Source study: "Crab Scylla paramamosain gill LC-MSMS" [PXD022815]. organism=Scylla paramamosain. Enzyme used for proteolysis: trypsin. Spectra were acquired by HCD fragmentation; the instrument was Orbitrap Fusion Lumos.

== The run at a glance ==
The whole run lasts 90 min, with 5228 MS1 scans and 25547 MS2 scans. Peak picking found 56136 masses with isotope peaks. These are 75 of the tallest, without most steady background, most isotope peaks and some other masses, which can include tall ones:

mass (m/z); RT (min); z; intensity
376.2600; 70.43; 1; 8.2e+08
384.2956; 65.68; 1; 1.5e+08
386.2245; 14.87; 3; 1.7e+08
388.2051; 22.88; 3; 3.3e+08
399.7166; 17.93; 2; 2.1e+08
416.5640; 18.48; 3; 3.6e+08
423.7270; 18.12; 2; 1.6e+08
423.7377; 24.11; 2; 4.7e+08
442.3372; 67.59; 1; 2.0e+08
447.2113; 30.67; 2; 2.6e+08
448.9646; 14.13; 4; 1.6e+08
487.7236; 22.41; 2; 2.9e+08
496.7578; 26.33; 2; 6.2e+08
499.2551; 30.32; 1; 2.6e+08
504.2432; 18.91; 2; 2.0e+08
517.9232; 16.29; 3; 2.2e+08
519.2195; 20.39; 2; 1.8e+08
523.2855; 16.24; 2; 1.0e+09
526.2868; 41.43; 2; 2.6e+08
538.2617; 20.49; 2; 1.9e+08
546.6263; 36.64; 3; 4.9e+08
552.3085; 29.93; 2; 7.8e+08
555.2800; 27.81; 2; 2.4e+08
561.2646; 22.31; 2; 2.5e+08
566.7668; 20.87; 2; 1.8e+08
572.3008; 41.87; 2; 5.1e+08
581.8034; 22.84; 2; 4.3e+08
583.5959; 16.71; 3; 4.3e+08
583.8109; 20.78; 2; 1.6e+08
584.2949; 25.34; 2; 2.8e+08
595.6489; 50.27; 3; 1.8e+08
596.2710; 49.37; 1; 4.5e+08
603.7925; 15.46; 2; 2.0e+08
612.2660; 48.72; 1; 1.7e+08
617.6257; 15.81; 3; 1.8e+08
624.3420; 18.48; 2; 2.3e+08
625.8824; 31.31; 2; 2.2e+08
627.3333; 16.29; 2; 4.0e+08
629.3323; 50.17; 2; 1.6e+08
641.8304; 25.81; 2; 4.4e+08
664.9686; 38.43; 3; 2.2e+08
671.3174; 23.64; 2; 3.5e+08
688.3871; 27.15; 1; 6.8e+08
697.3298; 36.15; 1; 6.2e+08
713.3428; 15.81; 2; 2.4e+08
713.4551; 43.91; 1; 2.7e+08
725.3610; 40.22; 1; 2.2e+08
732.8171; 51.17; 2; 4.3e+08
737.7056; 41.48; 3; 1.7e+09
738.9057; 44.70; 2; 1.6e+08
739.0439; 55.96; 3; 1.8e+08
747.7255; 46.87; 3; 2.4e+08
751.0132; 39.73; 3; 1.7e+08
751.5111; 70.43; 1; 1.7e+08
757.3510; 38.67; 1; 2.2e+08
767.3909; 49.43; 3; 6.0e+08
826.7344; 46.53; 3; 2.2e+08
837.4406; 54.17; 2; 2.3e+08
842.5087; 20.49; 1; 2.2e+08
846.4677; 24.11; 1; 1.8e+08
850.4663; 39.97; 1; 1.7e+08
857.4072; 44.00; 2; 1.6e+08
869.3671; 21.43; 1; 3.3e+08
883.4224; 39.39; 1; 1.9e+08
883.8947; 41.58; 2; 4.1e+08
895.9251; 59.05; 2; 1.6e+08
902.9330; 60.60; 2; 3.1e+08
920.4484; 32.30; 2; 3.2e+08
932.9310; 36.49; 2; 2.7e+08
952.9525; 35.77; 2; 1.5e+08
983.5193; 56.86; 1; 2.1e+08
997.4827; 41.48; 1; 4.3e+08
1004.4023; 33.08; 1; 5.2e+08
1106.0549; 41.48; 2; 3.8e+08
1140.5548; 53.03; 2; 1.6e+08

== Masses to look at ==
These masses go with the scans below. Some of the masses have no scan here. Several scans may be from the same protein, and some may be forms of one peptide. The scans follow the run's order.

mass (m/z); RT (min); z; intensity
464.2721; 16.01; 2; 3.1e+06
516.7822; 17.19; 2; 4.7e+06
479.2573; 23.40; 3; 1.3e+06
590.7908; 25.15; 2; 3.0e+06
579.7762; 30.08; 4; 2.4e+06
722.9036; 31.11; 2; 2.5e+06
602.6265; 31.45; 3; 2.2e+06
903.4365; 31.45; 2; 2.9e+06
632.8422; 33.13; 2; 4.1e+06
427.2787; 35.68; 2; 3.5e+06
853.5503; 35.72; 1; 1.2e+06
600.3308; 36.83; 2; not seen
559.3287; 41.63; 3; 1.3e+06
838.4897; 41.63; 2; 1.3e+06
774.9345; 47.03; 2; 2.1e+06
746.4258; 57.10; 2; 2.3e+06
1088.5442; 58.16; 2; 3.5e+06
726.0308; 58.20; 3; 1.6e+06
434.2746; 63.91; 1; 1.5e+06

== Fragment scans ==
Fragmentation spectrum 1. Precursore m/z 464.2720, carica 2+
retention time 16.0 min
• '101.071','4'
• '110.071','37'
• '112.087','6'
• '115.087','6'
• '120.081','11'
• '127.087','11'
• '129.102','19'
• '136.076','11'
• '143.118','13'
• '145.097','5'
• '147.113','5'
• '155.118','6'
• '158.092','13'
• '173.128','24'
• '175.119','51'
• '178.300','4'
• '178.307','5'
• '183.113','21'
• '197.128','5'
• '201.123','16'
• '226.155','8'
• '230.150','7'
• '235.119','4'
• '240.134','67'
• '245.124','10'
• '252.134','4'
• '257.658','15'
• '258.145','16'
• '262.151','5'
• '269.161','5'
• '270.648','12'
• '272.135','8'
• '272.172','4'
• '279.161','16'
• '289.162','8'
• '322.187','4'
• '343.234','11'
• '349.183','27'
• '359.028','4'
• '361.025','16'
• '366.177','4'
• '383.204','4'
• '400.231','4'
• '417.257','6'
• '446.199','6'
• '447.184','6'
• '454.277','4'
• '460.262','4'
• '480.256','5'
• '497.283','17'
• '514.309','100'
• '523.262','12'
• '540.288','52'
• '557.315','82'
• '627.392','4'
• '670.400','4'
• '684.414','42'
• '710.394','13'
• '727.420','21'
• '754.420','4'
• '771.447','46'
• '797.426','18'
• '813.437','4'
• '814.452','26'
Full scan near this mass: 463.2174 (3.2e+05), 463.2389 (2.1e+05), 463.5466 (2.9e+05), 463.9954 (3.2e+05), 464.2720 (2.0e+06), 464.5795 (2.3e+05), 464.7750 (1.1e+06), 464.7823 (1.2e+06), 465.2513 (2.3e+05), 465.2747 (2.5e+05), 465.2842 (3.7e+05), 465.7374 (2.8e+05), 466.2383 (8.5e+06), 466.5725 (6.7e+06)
Best match: LSGLPK(+43.01)NR
Confidence in the match: 0.85
From: L-lactate dehydrogenase (O3P69_000461, A0AAW0UXI5)
Marked peaks: 112.087 = Imm-R-NH3, 158.092 = y_1-NH3, 173.128 = a_2, 175.119 = y_1, 183.113 = b_2-H2O, 201.123 = b_2, 230.150 = a_3, 240.134 = b_3-H2O, 258.145 = b_3, 269.161 = internal PK(+43.01), 270.648 = y_4-NH3 2+, 272.135 = y_2-NH3, 279.161 = y_4 2+, 289.162 = y_2, 383.204 = internal PK(+43.01)N, 460.262 = y_3, 540.288 = y_4-NH3, 557.315 = y_4, 670.400 = y_5, 710.394 = y_6-NH3, 727.420 = y_6, 797.426 = y_7-NH3, 814.452 = y_7

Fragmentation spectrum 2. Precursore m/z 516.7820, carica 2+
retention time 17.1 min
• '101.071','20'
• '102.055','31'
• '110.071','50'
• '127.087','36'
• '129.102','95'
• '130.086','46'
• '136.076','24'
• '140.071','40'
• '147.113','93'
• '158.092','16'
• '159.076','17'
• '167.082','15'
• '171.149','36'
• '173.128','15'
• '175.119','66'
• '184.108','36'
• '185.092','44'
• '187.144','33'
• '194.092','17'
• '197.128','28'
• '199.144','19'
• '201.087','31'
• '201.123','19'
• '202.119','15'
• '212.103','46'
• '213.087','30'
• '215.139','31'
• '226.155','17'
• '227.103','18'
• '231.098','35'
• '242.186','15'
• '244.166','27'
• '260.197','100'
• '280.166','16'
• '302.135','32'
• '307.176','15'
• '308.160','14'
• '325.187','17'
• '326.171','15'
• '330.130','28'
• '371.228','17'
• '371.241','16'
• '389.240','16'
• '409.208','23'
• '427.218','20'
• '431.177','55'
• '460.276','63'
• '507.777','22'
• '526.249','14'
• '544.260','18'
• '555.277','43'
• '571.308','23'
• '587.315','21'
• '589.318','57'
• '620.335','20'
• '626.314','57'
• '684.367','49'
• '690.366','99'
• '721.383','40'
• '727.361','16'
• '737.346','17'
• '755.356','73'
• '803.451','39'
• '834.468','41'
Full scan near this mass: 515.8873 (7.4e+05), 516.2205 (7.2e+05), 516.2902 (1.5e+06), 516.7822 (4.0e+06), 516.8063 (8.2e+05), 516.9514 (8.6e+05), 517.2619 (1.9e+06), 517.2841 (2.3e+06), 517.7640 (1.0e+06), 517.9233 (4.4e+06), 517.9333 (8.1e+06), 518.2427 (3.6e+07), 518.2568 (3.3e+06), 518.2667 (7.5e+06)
Best match: QTLTEAEIK
Confidence in the match: 0.99
From: L-lactate dehydrogenase (O3P69_000461, A0AAW0UXI5)
Marked peaks: 101.071 = a_1, 102.055 = Imm-E, 129.102 = y_1-H2O, 130.086 = y_1-NH3, 147.113 = y_1, 187.144 = internal TL-CO, 197.128 = internal TL-H2O, 201.087 = internal EA, 202.119 = a_2, 212.103 = b_2-H2O, 213.087 = b_2-NH3, 215.139 = internal TL, 231.098 = internal TE, 242.186 = y_2-H2O, 260.197 = y_2, 302.135 = internal TEA, 325.187 = b_3-H2O, 326.171 = b_3-NH3, 330.130 = internal EAE, 371.228 = y_3-H2O, 389.240 = y_3, 427.218 = b_4-NH3, 431.177 = internal TEAE, 460.276 = y_4, 507.777 = prec-H2O 2+, 555.277 = b_5-H2O, 571.308 = y_5-H2O, 589.318 = y_5, 626.314 = b_6-H2O, 690.366 = y_6, 755.356 = b_7-H2O, 803.451 = y_7

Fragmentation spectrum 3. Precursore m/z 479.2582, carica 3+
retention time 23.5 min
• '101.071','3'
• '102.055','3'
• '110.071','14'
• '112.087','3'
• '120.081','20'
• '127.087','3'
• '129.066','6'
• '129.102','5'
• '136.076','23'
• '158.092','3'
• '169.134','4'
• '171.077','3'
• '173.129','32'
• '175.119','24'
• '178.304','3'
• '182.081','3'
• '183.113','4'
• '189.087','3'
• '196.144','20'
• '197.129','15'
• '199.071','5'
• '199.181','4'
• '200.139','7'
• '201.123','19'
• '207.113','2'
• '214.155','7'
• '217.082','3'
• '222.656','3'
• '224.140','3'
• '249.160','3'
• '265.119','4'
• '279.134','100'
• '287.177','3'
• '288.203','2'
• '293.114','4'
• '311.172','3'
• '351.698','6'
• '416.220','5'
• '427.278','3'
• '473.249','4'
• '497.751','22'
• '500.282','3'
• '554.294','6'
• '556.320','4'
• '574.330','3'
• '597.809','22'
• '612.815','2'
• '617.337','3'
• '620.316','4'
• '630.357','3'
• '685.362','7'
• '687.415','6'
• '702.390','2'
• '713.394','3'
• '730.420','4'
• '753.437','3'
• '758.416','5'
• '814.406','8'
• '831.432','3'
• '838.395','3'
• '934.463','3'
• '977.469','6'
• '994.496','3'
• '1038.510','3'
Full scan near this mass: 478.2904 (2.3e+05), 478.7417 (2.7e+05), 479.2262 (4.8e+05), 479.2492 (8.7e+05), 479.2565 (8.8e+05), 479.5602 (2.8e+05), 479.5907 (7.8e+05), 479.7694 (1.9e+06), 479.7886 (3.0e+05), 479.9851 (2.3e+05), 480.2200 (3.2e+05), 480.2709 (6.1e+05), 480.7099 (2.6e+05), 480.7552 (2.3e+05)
Best match: QISLYEEEIRR
Confidence in the match: 0.99
From: Laminin subunit gamma-1 (O3P69_006102, A0AAW0U5X4)
Marked peaks: 101.071 = a_1, 102.055 = Imm-E, 112.087 = Imm-R-NH3, 136.076 = Imm-Y, 158.092 = y_1-NH3, 175.119 = y_1, 214.155 = a_2, 222.656 = y_3 2+, 224.140 = b_2-H2O, 287.177 = y_4 2+, 311.172 = b_3-H2O, 351.698 = y_5 2+, 416.220 = y_6 2+, 427.278 = y_3-NH3, 473.249 = prec-H2O 3+, 497.751 = y_7 2+, 554.294 = y_8 2+, 556.320 = y_4-NH3, 597.809 = y_9 2+, 685.362 = y_5-NH3, 702.390 = y_5, 814.406 = y_6-NH3, 831.432 = y_6, 977.469 = y_7-NH3, 994.496 = y_7

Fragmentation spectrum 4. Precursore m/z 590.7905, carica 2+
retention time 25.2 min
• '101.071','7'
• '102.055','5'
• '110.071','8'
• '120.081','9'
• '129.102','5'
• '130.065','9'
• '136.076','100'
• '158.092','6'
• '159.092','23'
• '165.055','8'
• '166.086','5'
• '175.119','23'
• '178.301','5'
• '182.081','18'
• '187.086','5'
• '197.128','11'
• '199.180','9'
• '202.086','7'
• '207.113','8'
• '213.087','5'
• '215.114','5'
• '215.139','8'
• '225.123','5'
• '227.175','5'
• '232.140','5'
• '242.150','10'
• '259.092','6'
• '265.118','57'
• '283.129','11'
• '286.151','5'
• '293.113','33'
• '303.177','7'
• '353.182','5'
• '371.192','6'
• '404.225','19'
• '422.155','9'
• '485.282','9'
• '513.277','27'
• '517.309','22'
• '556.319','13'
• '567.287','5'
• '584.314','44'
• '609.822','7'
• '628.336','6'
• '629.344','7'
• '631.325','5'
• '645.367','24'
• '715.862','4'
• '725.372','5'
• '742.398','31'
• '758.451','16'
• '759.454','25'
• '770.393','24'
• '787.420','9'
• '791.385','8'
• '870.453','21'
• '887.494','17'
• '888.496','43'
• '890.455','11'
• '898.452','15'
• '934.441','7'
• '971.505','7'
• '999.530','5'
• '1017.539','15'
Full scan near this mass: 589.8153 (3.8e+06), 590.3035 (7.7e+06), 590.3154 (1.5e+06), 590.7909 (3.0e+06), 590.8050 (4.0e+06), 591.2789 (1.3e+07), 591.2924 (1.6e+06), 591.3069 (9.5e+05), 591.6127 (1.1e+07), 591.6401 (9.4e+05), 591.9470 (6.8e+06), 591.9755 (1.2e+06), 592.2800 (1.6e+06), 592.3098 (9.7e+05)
Best match: RLNEAWQTY
Confidence in the match: 0.99
From: Laminin subunit gamma-1 (O3P69_006102, A0AAW0U5X4)
Marked peaks: 101.071 = Imm-Q, 102.055 = Imm-E, 136.076 = Imm-Y, 159.092 = Imm-W, 182.081 = y_1, 265.118 = y_2-H2O, 283.129 = y_2, 485.282 = a_4, 513.277 = b_4, 556.319 = a_5, 567.287 = b_5-NH3, 584.314 = b_5, 742.398 = a_6, 770.393 = b_6, 870.453 = a_7, 898.452 = b_7

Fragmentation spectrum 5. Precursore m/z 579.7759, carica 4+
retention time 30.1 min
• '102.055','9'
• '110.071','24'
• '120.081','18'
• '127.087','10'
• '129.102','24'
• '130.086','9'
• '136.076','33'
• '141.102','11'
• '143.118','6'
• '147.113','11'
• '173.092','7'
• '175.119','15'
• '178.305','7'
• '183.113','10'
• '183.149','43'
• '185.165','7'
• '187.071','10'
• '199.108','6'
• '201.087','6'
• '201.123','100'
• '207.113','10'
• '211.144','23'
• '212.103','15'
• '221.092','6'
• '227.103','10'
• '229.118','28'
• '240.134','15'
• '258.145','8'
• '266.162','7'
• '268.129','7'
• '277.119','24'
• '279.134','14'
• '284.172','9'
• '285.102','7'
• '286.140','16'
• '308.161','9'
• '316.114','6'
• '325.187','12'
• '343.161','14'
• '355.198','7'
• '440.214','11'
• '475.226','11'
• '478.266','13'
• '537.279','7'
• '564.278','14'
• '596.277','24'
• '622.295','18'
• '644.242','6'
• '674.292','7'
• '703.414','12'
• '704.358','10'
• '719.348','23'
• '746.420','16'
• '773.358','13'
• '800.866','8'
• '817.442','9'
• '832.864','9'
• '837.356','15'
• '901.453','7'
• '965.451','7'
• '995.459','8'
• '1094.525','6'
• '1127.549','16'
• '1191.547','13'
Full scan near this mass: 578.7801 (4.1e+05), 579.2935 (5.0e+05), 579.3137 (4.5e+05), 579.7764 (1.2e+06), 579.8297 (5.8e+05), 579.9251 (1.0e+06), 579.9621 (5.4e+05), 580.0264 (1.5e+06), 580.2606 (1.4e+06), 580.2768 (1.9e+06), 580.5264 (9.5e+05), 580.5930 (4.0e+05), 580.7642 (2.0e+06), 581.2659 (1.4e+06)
Best match: DLNPLVGTAEDPEKYNEM(+15.99)HK
Confidence in the match: 0.99
From: L-lactate dehydrogenase (O3P69_000461, A0AAW0UXI5)
Marked peaks: 102.055 = Imm-E, 110.071 = Imm-H, 129.102 = y_1-H2O, 130.086 = y_1-NH3, 136.076 = Imm-Y, 147.113 = y_1, 201.123 = a_2, 229.118 = b_2, 240.134 = internal VGT-H2O, 258.145 = internal VGT, 266.162 = y_2-H2O, 284.172 = y_2, 316.114 = internal AED, 325.187 = internal LNP, 343.161 = b_3, 355.198 = internal PEK, 440.214 = b_4, 564.278 = y_9-CH4SO 2+, 596.277 = y_9 2+, 674.292 = y_5, 773.358 = y_6-CH4SO, 800.866 = y_14-CH4SO 2+, 832.864 = y_14 2+, 837.356 = y_6, 901.453 = y_7-CH4SO, 965.451 = y_7, 1127.549 = y_9-CH4SO, 1191.547 = y_9
Probably co-isolated: YDNNHVEFPFNEGR, 3+, precursor 579.93. Ions: 175.119 = y_1, 475.226 = y_4, 622.295 = y_5, 644.242 = b_5, 719.348 = y_6, 995.459 = y_8, 1094.525 = y_9

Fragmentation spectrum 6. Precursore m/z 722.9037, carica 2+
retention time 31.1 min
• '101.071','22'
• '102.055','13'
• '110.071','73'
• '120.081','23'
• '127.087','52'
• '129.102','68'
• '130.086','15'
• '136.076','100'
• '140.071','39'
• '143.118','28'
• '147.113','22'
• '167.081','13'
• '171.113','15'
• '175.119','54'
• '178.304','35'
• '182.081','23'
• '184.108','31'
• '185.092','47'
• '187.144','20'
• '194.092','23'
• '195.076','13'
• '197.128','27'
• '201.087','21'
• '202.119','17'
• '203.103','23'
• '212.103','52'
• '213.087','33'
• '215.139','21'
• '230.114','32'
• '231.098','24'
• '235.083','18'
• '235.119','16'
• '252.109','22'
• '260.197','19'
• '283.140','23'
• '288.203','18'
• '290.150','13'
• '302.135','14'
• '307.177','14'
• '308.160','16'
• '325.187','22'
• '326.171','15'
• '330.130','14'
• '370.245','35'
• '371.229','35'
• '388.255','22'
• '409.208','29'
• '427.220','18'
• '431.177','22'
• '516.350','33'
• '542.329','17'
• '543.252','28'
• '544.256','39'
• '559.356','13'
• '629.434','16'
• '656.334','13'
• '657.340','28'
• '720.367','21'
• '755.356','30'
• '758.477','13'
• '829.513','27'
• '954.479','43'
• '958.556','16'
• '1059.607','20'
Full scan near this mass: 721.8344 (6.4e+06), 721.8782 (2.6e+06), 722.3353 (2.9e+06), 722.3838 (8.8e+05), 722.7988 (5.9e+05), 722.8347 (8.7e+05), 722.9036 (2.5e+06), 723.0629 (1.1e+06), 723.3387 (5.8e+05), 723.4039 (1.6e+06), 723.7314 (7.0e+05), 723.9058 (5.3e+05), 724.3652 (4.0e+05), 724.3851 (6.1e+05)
Best match: not identified

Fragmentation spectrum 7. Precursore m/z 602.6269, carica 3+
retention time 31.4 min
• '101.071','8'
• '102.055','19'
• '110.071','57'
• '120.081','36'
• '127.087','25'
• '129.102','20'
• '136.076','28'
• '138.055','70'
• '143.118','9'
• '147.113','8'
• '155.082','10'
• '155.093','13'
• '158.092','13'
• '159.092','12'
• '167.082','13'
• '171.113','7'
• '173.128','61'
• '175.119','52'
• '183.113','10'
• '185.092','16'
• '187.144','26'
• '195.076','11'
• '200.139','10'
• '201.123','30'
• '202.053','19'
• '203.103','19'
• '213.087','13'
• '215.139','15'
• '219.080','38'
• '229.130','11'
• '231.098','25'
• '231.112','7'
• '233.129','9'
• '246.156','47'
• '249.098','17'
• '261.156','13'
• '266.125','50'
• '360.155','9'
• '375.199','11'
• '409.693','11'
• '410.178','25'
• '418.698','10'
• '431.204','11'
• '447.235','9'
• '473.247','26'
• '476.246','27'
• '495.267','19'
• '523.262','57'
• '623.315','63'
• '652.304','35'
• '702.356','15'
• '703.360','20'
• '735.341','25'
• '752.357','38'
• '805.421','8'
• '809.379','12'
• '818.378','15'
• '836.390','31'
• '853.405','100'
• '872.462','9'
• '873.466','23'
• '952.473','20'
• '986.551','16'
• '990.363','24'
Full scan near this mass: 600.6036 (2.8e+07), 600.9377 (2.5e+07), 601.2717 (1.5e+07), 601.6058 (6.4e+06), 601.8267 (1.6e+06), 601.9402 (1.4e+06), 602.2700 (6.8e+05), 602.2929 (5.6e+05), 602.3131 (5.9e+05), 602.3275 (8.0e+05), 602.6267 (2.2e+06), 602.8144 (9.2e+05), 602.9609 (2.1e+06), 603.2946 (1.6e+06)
Best match: HQSGIETTVTEFTEAR
Confidence in the match: 0.99
From: Laminin subunit gamma-1 (O3P69_006102, A0AAW0U5X4)
Marked peaks: 101.071 = Imm-Q, 102.055 = Imm-E, 110.071 = Imm-H, 120.081 = Imm-F, 143.118 = internal GI-CO, 158.092 = y_1-NH3, 171.113 = internal GI, 173.128 = internal TV-CO, 175.119 = y_1, 183.113 = internal TV-H2O, 185.092 = internal TT-H2O, 201.123 = internal TV, 203.103 = internal TT, 213.087 = internal ET-H2O, 229.130 = y_2-NH3, 231.098 = internal ET, 246.156 = y_2, 249.098 = b_2-NH3, 266.125 = b_2, 375.199 = y_3, 410.178 = b_4, 418.698 = b_8-H2O 2+, 476.246 = y_4, 495.267 = a_5, 523.262 = b_5, 623.315 = y_5, 652.304 = b_6, 735.341 = b_7-H2O, 752.357 = y_6, 836.390 = b_8-H2O, 853.405 = y_7, 952.473 = y_8

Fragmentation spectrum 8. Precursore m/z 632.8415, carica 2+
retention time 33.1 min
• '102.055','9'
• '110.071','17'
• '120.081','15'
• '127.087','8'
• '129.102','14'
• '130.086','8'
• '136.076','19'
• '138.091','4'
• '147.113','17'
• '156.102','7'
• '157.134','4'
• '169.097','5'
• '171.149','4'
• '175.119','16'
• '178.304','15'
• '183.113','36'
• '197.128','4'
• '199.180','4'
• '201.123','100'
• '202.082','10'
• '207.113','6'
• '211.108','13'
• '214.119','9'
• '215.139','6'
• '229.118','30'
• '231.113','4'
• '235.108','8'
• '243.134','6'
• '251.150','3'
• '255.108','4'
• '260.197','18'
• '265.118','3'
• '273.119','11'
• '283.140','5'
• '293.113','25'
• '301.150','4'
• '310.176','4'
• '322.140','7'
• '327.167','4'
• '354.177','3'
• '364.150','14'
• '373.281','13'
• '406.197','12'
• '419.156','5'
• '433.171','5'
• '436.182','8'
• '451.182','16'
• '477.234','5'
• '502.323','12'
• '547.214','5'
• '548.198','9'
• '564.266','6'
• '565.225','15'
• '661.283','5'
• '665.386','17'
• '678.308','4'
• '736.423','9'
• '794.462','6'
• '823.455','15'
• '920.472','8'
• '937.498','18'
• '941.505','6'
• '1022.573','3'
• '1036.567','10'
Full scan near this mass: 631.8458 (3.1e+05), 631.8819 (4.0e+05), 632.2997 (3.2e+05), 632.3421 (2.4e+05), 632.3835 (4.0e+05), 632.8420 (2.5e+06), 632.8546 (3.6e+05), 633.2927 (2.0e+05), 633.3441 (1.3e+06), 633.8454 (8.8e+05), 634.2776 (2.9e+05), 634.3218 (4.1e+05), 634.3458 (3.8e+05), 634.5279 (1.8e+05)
Best match: EVVNSAYEIIK
Confidence in the match: 0.99
From: L-lactate dehydrogenase (O3P69_000461, A0AAW0UXI5)
Marked peaks: 102.055 = a_1, 129.102 = y_1-H2O, 130.086 = y_1-NH3, 136.076 = Imm-Y, 147.113 = y_1, 201.123 = a_2, 202.082 = internal NS, 207.113 = internal AY-CO, 211.108 = b_2-H2O, 214.119 = internal VN, 215.139 = internal EI-CO, 229.118 = b_2, 235.108 = internal AY, 243.134 = internal EI, 255.108 = internal NSA-H2O, 260.197 = y_2, 265.118 = internal YE-CO, 273.119 = internal NSA, 283.140 = internal VNS-H2O, 293.113 = internal YE, 301.150 = internal VNS, 310.176 = b_3-H2O, 322.140 = internal SAY, 364.150 = internal AYE, 373.281 = y_3, 406.197 = internal YEI, 436.182 = internal NSAY, 451.182 = internal SAYE, 477.234 = internal AYEI, 502.323 = y_4, 665.386 = y_5, 736.423 = y_6, 823.455 = y_7, 920.472 = y_8-NH3, 937.498 = y_8, 1036.567 = y_9

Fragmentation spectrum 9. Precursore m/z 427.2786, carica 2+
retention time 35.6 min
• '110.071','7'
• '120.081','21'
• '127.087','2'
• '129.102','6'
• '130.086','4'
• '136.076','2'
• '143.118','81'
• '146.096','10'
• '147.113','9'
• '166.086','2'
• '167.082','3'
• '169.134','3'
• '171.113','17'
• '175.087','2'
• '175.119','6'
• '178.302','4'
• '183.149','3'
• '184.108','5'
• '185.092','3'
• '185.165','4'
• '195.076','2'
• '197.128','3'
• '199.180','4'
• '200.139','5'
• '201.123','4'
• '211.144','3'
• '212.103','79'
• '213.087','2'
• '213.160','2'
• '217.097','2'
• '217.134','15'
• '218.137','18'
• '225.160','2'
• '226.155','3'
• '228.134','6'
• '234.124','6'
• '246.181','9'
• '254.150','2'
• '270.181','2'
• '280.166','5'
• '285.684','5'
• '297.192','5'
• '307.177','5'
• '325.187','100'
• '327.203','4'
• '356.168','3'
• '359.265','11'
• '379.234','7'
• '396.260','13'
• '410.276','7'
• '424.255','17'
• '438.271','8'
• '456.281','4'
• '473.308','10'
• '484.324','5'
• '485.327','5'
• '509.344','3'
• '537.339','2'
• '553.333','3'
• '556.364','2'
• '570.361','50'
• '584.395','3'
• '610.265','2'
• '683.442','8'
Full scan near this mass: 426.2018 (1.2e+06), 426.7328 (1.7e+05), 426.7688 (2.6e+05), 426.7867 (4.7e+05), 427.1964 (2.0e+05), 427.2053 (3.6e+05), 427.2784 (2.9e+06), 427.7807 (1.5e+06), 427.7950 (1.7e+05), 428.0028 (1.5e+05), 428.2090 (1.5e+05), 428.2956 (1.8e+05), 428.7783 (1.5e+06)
Best match: GIIPNLVK
Confidence in the match: 0.99
From: L-lactate dehydrogenase (O3P69_000461, A0AAW0UXI5)
Marked peaks: 129.102 = y_1-H2O, 130.086 = y_1-NH3, 143.118 = a_2, 147.113 = y_1, 171.113 = b_2, 246.181 = y_2, 285.684 = y_5 2+, 325.187 = internal IPN, 327.203 = internal NLV, 359.265 = y_3, 424.255 = internal PNLV, 438.271 = internal IIPN, 456.281 = y_4-NH3, 473.308 = y_4, 553.333 = y_5-NH3, 570.361 = y_5, 683.442 = y_6

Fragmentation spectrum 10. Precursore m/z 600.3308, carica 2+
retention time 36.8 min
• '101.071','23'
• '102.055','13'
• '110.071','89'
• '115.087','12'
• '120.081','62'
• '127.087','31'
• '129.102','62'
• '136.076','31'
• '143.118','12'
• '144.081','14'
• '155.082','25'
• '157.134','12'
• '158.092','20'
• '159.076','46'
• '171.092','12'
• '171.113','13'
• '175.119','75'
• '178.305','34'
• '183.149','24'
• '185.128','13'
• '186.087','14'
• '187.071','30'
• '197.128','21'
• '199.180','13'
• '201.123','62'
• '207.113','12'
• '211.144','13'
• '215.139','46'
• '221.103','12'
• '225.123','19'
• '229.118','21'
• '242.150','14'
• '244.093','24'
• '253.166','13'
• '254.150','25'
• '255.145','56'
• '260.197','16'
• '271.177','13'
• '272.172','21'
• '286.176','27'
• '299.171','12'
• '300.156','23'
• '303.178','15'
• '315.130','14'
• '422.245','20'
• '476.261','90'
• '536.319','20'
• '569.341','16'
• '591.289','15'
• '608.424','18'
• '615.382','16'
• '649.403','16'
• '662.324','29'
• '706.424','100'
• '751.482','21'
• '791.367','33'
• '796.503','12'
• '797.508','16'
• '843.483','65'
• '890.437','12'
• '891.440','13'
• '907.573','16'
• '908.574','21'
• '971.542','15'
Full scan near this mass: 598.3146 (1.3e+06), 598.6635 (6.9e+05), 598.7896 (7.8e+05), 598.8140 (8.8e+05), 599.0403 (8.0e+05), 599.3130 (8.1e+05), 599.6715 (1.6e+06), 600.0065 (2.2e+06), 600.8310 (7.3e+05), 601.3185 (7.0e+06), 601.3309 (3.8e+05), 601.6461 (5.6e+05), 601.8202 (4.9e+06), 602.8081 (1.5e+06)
Best match: DLQHGLTFLR
Confidence in the match: 0.99
From: L-lactate dehydrogenase (O3P69_000461, A0AAW0UXI5)
Marked peaks: 101.071 = Imm-Q, 110.071 = Imm-H, 120.081 = Imm-F, 158.092 = y_1-NH3, 175.119 = y_1, 201.123 = a_2, 229.118 = b_2, 271.177 = y_2-NH3, 422.245 = y_7 2+, 536.319 = y_4, 649.403 = y_5, 706.424 = y_6, 843.483 = y_7, 971.542 = y_8

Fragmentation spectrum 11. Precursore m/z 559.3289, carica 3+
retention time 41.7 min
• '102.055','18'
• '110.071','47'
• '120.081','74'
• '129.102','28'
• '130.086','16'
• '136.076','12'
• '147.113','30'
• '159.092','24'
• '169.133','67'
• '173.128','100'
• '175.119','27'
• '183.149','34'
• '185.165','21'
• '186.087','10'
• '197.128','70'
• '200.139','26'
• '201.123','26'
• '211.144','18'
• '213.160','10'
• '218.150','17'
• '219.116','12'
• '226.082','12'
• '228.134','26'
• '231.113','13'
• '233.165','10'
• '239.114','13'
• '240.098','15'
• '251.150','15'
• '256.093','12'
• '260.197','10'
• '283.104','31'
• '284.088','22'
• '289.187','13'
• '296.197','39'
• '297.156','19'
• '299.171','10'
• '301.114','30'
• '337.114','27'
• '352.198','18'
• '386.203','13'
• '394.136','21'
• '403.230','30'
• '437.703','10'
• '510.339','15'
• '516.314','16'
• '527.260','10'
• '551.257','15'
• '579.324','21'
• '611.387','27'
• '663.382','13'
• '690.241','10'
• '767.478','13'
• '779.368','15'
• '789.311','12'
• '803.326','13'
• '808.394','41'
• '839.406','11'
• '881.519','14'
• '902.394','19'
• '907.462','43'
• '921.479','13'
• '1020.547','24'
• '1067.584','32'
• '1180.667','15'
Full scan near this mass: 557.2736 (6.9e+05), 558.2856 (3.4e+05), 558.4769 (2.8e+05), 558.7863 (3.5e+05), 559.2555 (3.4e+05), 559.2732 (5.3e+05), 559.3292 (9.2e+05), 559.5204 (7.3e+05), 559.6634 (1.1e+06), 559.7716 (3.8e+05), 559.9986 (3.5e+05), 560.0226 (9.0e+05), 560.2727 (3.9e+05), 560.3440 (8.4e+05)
Best match: SLPVVLGENGVTHIIK
Confidence in the match: 0.99
From: L-lactate dehydrogenase (O3P69_000461, A0AAW0UXI5)
Marked peaks: 102.055 = Imm-E, 110.071 = Imm-H, 129.102 = y_1-H2O, 130.086 = y_1-NH3, 147.113 = y_1, 173.128 = a_2, 201.123 = b_2, 260.197 = y_2, 283.104 = internal GEN-H2O, 296.197 = internal PVV, 301.114 = internal GEN, 352.198 = internal THI, 510.339 = y_4, 611.387 = y_5, 767.478 = y_7, 881.519 = y_8, 1067.584 = y_10, 1180.667 = y_11

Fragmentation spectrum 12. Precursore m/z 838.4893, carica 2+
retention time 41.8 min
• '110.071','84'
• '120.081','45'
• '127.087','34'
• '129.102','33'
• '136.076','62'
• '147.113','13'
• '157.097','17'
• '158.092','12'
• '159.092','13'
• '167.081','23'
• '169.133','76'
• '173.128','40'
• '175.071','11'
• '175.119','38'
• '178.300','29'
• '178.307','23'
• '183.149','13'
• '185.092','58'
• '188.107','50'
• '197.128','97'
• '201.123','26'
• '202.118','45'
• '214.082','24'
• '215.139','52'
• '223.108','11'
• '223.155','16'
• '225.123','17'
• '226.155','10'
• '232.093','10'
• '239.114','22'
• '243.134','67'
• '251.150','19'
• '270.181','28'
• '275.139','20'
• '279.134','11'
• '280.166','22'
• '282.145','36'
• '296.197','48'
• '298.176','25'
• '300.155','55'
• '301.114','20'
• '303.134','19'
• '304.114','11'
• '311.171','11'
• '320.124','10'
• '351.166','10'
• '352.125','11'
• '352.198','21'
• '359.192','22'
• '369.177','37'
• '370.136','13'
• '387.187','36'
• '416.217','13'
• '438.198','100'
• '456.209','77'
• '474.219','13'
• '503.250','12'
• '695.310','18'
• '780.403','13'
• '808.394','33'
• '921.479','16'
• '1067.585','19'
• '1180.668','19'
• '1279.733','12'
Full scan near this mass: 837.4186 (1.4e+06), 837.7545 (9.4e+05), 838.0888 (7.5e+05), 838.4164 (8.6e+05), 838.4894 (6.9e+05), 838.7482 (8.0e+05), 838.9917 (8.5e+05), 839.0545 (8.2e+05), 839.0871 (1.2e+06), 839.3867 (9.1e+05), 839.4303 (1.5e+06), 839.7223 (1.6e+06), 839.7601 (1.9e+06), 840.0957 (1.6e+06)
The same neutral mass as scan 11, in a different charge state and at about the same time. Recurring here: that scan's b_2, y_1, y_10 and y_11.
Best match: SLPVVLGENGVTHIIK
Confidence in the match: 0.70
From: L-lactate dehydrogenase (O3P69_000461, A0AAW0UXI5), if the peptide is right
Marked peaks: 110.071 = Imm-H, 129.102 = y_1-H2O, 147.113 = y_1, 173.128 = a_2, 201.123 = b_2, 270.181 = a_3, 280.166 = b_3-H2O, 298.176 = b_3, 1067.585 = y_10, 1180.668 = y_11, 1279.733 = y_12

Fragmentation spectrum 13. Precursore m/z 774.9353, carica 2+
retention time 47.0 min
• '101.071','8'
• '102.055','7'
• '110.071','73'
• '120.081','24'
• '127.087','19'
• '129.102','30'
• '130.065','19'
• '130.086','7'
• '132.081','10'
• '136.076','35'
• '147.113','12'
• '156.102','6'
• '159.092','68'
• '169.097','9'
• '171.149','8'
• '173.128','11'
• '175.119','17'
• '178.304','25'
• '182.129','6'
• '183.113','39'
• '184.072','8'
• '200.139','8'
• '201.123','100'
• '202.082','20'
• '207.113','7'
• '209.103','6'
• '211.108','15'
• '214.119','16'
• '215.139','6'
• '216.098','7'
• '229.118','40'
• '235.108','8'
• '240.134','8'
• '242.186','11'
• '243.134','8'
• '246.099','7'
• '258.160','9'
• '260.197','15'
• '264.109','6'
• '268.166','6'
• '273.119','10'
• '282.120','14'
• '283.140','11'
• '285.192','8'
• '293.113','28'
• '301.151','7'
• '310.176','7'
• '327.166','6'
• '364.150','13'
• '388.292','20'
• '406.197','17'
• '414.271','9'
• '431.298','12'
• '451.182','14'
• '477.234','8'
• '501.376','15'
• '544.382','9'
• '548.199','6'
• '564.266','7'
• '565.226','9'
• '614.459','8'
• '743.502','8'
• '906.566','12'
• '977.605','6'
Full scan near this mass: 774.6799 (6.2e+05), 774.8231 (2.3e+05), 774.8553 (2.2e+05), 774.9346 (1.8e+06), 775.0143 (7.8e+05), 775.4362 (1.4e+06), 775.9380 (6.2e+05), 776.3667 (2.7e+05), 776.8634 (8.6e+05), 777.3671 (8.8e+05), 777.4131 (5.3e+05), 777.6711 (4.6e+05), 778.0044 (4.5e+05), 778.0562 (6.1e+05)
Best match: unknown

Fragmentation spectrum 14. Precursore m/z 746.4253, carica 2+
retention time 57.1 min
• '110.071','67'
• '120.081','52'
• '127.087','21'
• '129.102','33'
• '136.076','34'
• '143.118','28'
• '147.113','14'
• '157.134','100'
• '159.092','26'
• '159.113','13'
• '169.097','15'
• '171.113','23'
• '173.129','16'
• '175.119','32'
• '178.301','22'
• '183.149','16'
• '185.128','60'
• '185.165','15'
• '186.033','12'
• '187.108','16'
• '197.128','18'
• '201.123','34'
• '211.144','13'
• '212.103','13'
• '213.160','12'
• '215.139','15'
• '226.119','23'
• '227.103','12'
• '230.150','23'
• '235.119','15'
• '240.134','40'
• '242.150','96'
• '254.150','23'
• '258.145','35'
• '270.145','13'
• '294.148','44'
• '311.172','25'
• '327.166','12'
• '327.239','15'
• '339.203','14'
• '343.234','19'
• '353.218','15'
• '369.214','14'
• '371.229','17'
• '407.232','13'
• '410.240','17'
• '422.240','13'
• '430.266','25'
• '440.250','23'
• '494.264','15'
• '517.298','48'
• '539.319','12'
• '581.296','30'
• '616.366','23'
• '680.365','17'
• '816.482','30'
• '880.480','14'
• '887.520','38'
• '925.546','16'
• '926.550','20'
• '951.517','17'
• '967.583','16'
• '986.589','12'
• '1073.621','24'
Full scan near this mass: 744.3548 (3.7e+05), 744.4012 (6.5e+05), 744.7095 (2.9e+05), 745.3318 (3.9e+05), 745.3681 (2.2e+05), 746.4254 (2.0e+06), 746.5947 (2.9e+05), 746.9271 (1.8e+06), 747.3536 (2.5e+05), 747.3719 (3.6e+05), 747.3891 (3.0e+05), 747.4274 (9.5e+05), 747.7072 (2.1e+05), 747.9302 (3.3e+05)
Best match: AIGLSVASLVSSIM(+15.99)K
Confidence in the match: 0.99
From: L-lactate dehydrogenase (O3P69_000461, A0AAW0UXI5)
Marked peaks: 129.102 = y_1-H2O, 147.113 = y_1, 157.134 = a_2, 185.128 = b_2, 230.150 = y_2-CH4SO, 240.134 = internal GLS-H2O, 242.150 = b_3, 258.145 = internal GLS, 294.148 = y_2, 343.234 = y_3-CH4SO, 371.229 = internal IGLS, 407.232 = y_3, 430.266 = y_4-CH4SO, 494.264 = y_4, 517.298 = y_5-CH4SO, 581.296 = y_5, 616.366 = y_6-CH4SO, 680.365 = y_6, 816.482 = y_8-CH4SO, 880.480 = y_8, 887.520 = y_9-CH4SO, 951.517 = y_9, 986.589 = y_10-CH4SO, 1073.621 = y_11-CH4SO

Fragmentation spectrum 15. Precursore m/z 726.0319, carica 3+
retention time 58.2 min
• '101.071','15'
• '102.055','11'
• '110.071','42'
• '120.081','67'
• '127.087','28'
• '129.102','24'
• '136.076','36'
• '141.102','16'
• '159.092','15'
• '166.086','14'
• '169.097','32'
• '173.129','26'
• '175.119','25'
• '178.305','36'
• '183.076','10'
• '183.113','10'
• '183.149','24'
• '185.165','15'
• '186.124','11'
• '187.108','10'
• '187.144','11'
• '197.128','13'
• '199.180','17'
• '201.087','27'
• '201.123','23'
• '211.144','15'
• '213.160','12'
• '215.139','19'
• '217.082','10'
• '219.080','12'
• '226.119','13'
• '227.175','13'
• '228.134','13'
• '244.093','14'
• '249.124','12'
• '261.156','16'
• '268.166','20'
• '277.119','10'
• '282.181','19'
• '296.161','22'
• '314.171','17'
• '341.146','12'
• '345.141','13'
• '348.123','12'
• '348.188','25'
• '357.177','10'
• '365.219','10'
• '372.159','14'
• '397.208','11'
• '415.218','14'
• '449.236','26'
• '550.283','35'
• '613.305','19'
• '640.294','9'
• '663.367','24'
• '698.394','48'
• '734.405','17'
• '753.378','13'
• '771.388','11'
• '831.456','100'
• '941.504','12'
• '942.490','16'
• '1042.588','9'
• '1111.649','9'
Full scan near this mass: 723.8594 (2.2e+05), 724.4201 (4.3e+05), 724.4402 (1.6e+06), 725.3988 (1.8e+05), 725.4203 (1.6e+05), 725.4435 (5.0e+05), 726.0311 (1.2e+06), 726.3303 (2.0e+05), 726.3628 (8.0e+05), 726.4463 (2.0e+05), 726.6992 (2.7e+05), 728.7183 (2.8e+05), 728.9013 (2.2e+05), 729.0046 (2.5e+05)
Best match: (+42.01)-ASLTDQLM(+15.99)AEVQPALTTSGGK
Confidence in the match: 0.99
From: L-lactate dehydrogenase (O3P69_000461, A0AAW0UXI5)
Marked peaks: 101.071 = Imm-Q, 102.055 = Imm-E, 129.102 = y_1-H2O, 166.086 = y_4-NH3 2+, 183.076 = b_2-H2O, 186.124 = y_2-H2O, 187.108 = y_2-NH3, 201.087 = b_2, 261.156 = y_3, 282.181 = internal PAL, 296.161 = b_3-H2O, 314.171 = b_3, 345.141 = internal TDQ, 348.123 = internal M(+15.99)AE, 348.188 = y_4, 357.177 = internal DQL, 397.208 = b_4-H2O, 415.218 = b_4, 449.236 = y_5, 550.283 = y_6, 640.294 = b_6-H2O, 663.367 = y_7, 734.405 = y_8, 753.378 = b_7-H2O, 771.388 = b_7, 831.456 = y_9, 941.504 = y_10-H2O, 942.490 = y_10-NH3

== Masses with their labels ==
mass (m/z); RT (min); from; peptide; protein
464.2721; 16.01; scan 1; LSGLPK(+43.01)NR; L-lactate dehydrogenase (A0AAW0UXI5)
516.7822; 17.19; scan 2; QTLTEAEIK; L-lactate dehydrogenase (A0AAW0UXI5)
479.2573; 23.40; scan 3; QISLYEEEIRR; Laminin subunit gamma-1 (A0AAW0U5X4)
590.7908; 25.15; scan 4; RLNEAWQTY; Laminin subunit gamma-1 (A0AAW0U5X4)
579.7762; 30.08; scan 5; DLNPLVGTAEDPEKYNEM(+15.99)HK; L-lactate dehydrogenase (A0AAW0UXI5)
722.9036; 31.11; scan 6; not assigned; -
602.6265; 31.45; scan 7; HQSGIETTVTEFTEAR; Laminin subunit gamma-1 (A0AAW0U5X4)
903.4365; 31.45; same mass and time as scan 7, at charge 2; HQSGIETTVTEFTEAR; Laminin subunit gamma-1 (A0AAW0U5X4)
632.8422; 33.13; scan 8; EVVNSAYEIIK; L-lactate dehydrogenase (A0AAW0UXI5)
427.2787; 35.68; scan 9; GIIPNLVK; L-lactate dehydrogenase (A0AAW0UXI5)
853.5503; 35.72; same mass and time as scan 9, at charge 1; GIIPNLVK; L-lactate dehydrogenase (A0AAW0UXI5)
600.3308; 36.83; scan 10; DLQHGLTFLR; L-lactate dehydrogenase (A0AAW0UXI5)
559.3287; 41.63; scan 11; SLPVVLGENGVTHIIK; L-lactate dehydrogenase (A0AAW0UXI5)
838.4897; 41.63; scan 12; SLPVVLGENGVTHIIK (uncertain); L-lactate dehydrogenase (A0AAW0UXI5), if the peptide is right
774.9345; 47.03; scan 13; not assigned; -
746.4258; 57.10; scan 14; AIGLSVASLVSSIM(+15.99)K; L-lactate dehydrogenase (A0AAW0UXI5)
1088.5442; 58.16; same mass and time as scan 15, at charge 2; (+42.01)-ASLTDQLM(+15.99)AEVQPALTTSGGK; L-lactate dehydrogenase (A0AAW0UXI5)
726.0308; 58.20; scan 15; (+42.01)-ASLTDQLM(+15.99)AEVQPALTTSGGK; L-lactate dehydrogenase (A0AAW0UXI5)
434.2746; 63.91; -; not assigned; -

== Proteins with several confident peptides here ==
- Scans 1, 2, 5, 8, 9, 10, 11, 14 and 15: 9 peptides of L-lactate dehydrogenase (O3P69_000461, A0AAW0UXI5). These scans cover residues 53-73, 115-124, 170-177, 201-208, 264-294, 302-316 and 341-365 of its 383 residues. Scan 12 may belong here too.
- Scans 3, 4 and 7: 3 peptides of Laminin subunit gamma-1 (O3P69_006102, A0AAW0U5X4). These scans cover residues 1587-1611 and 1617-1627 of its 1654 residues.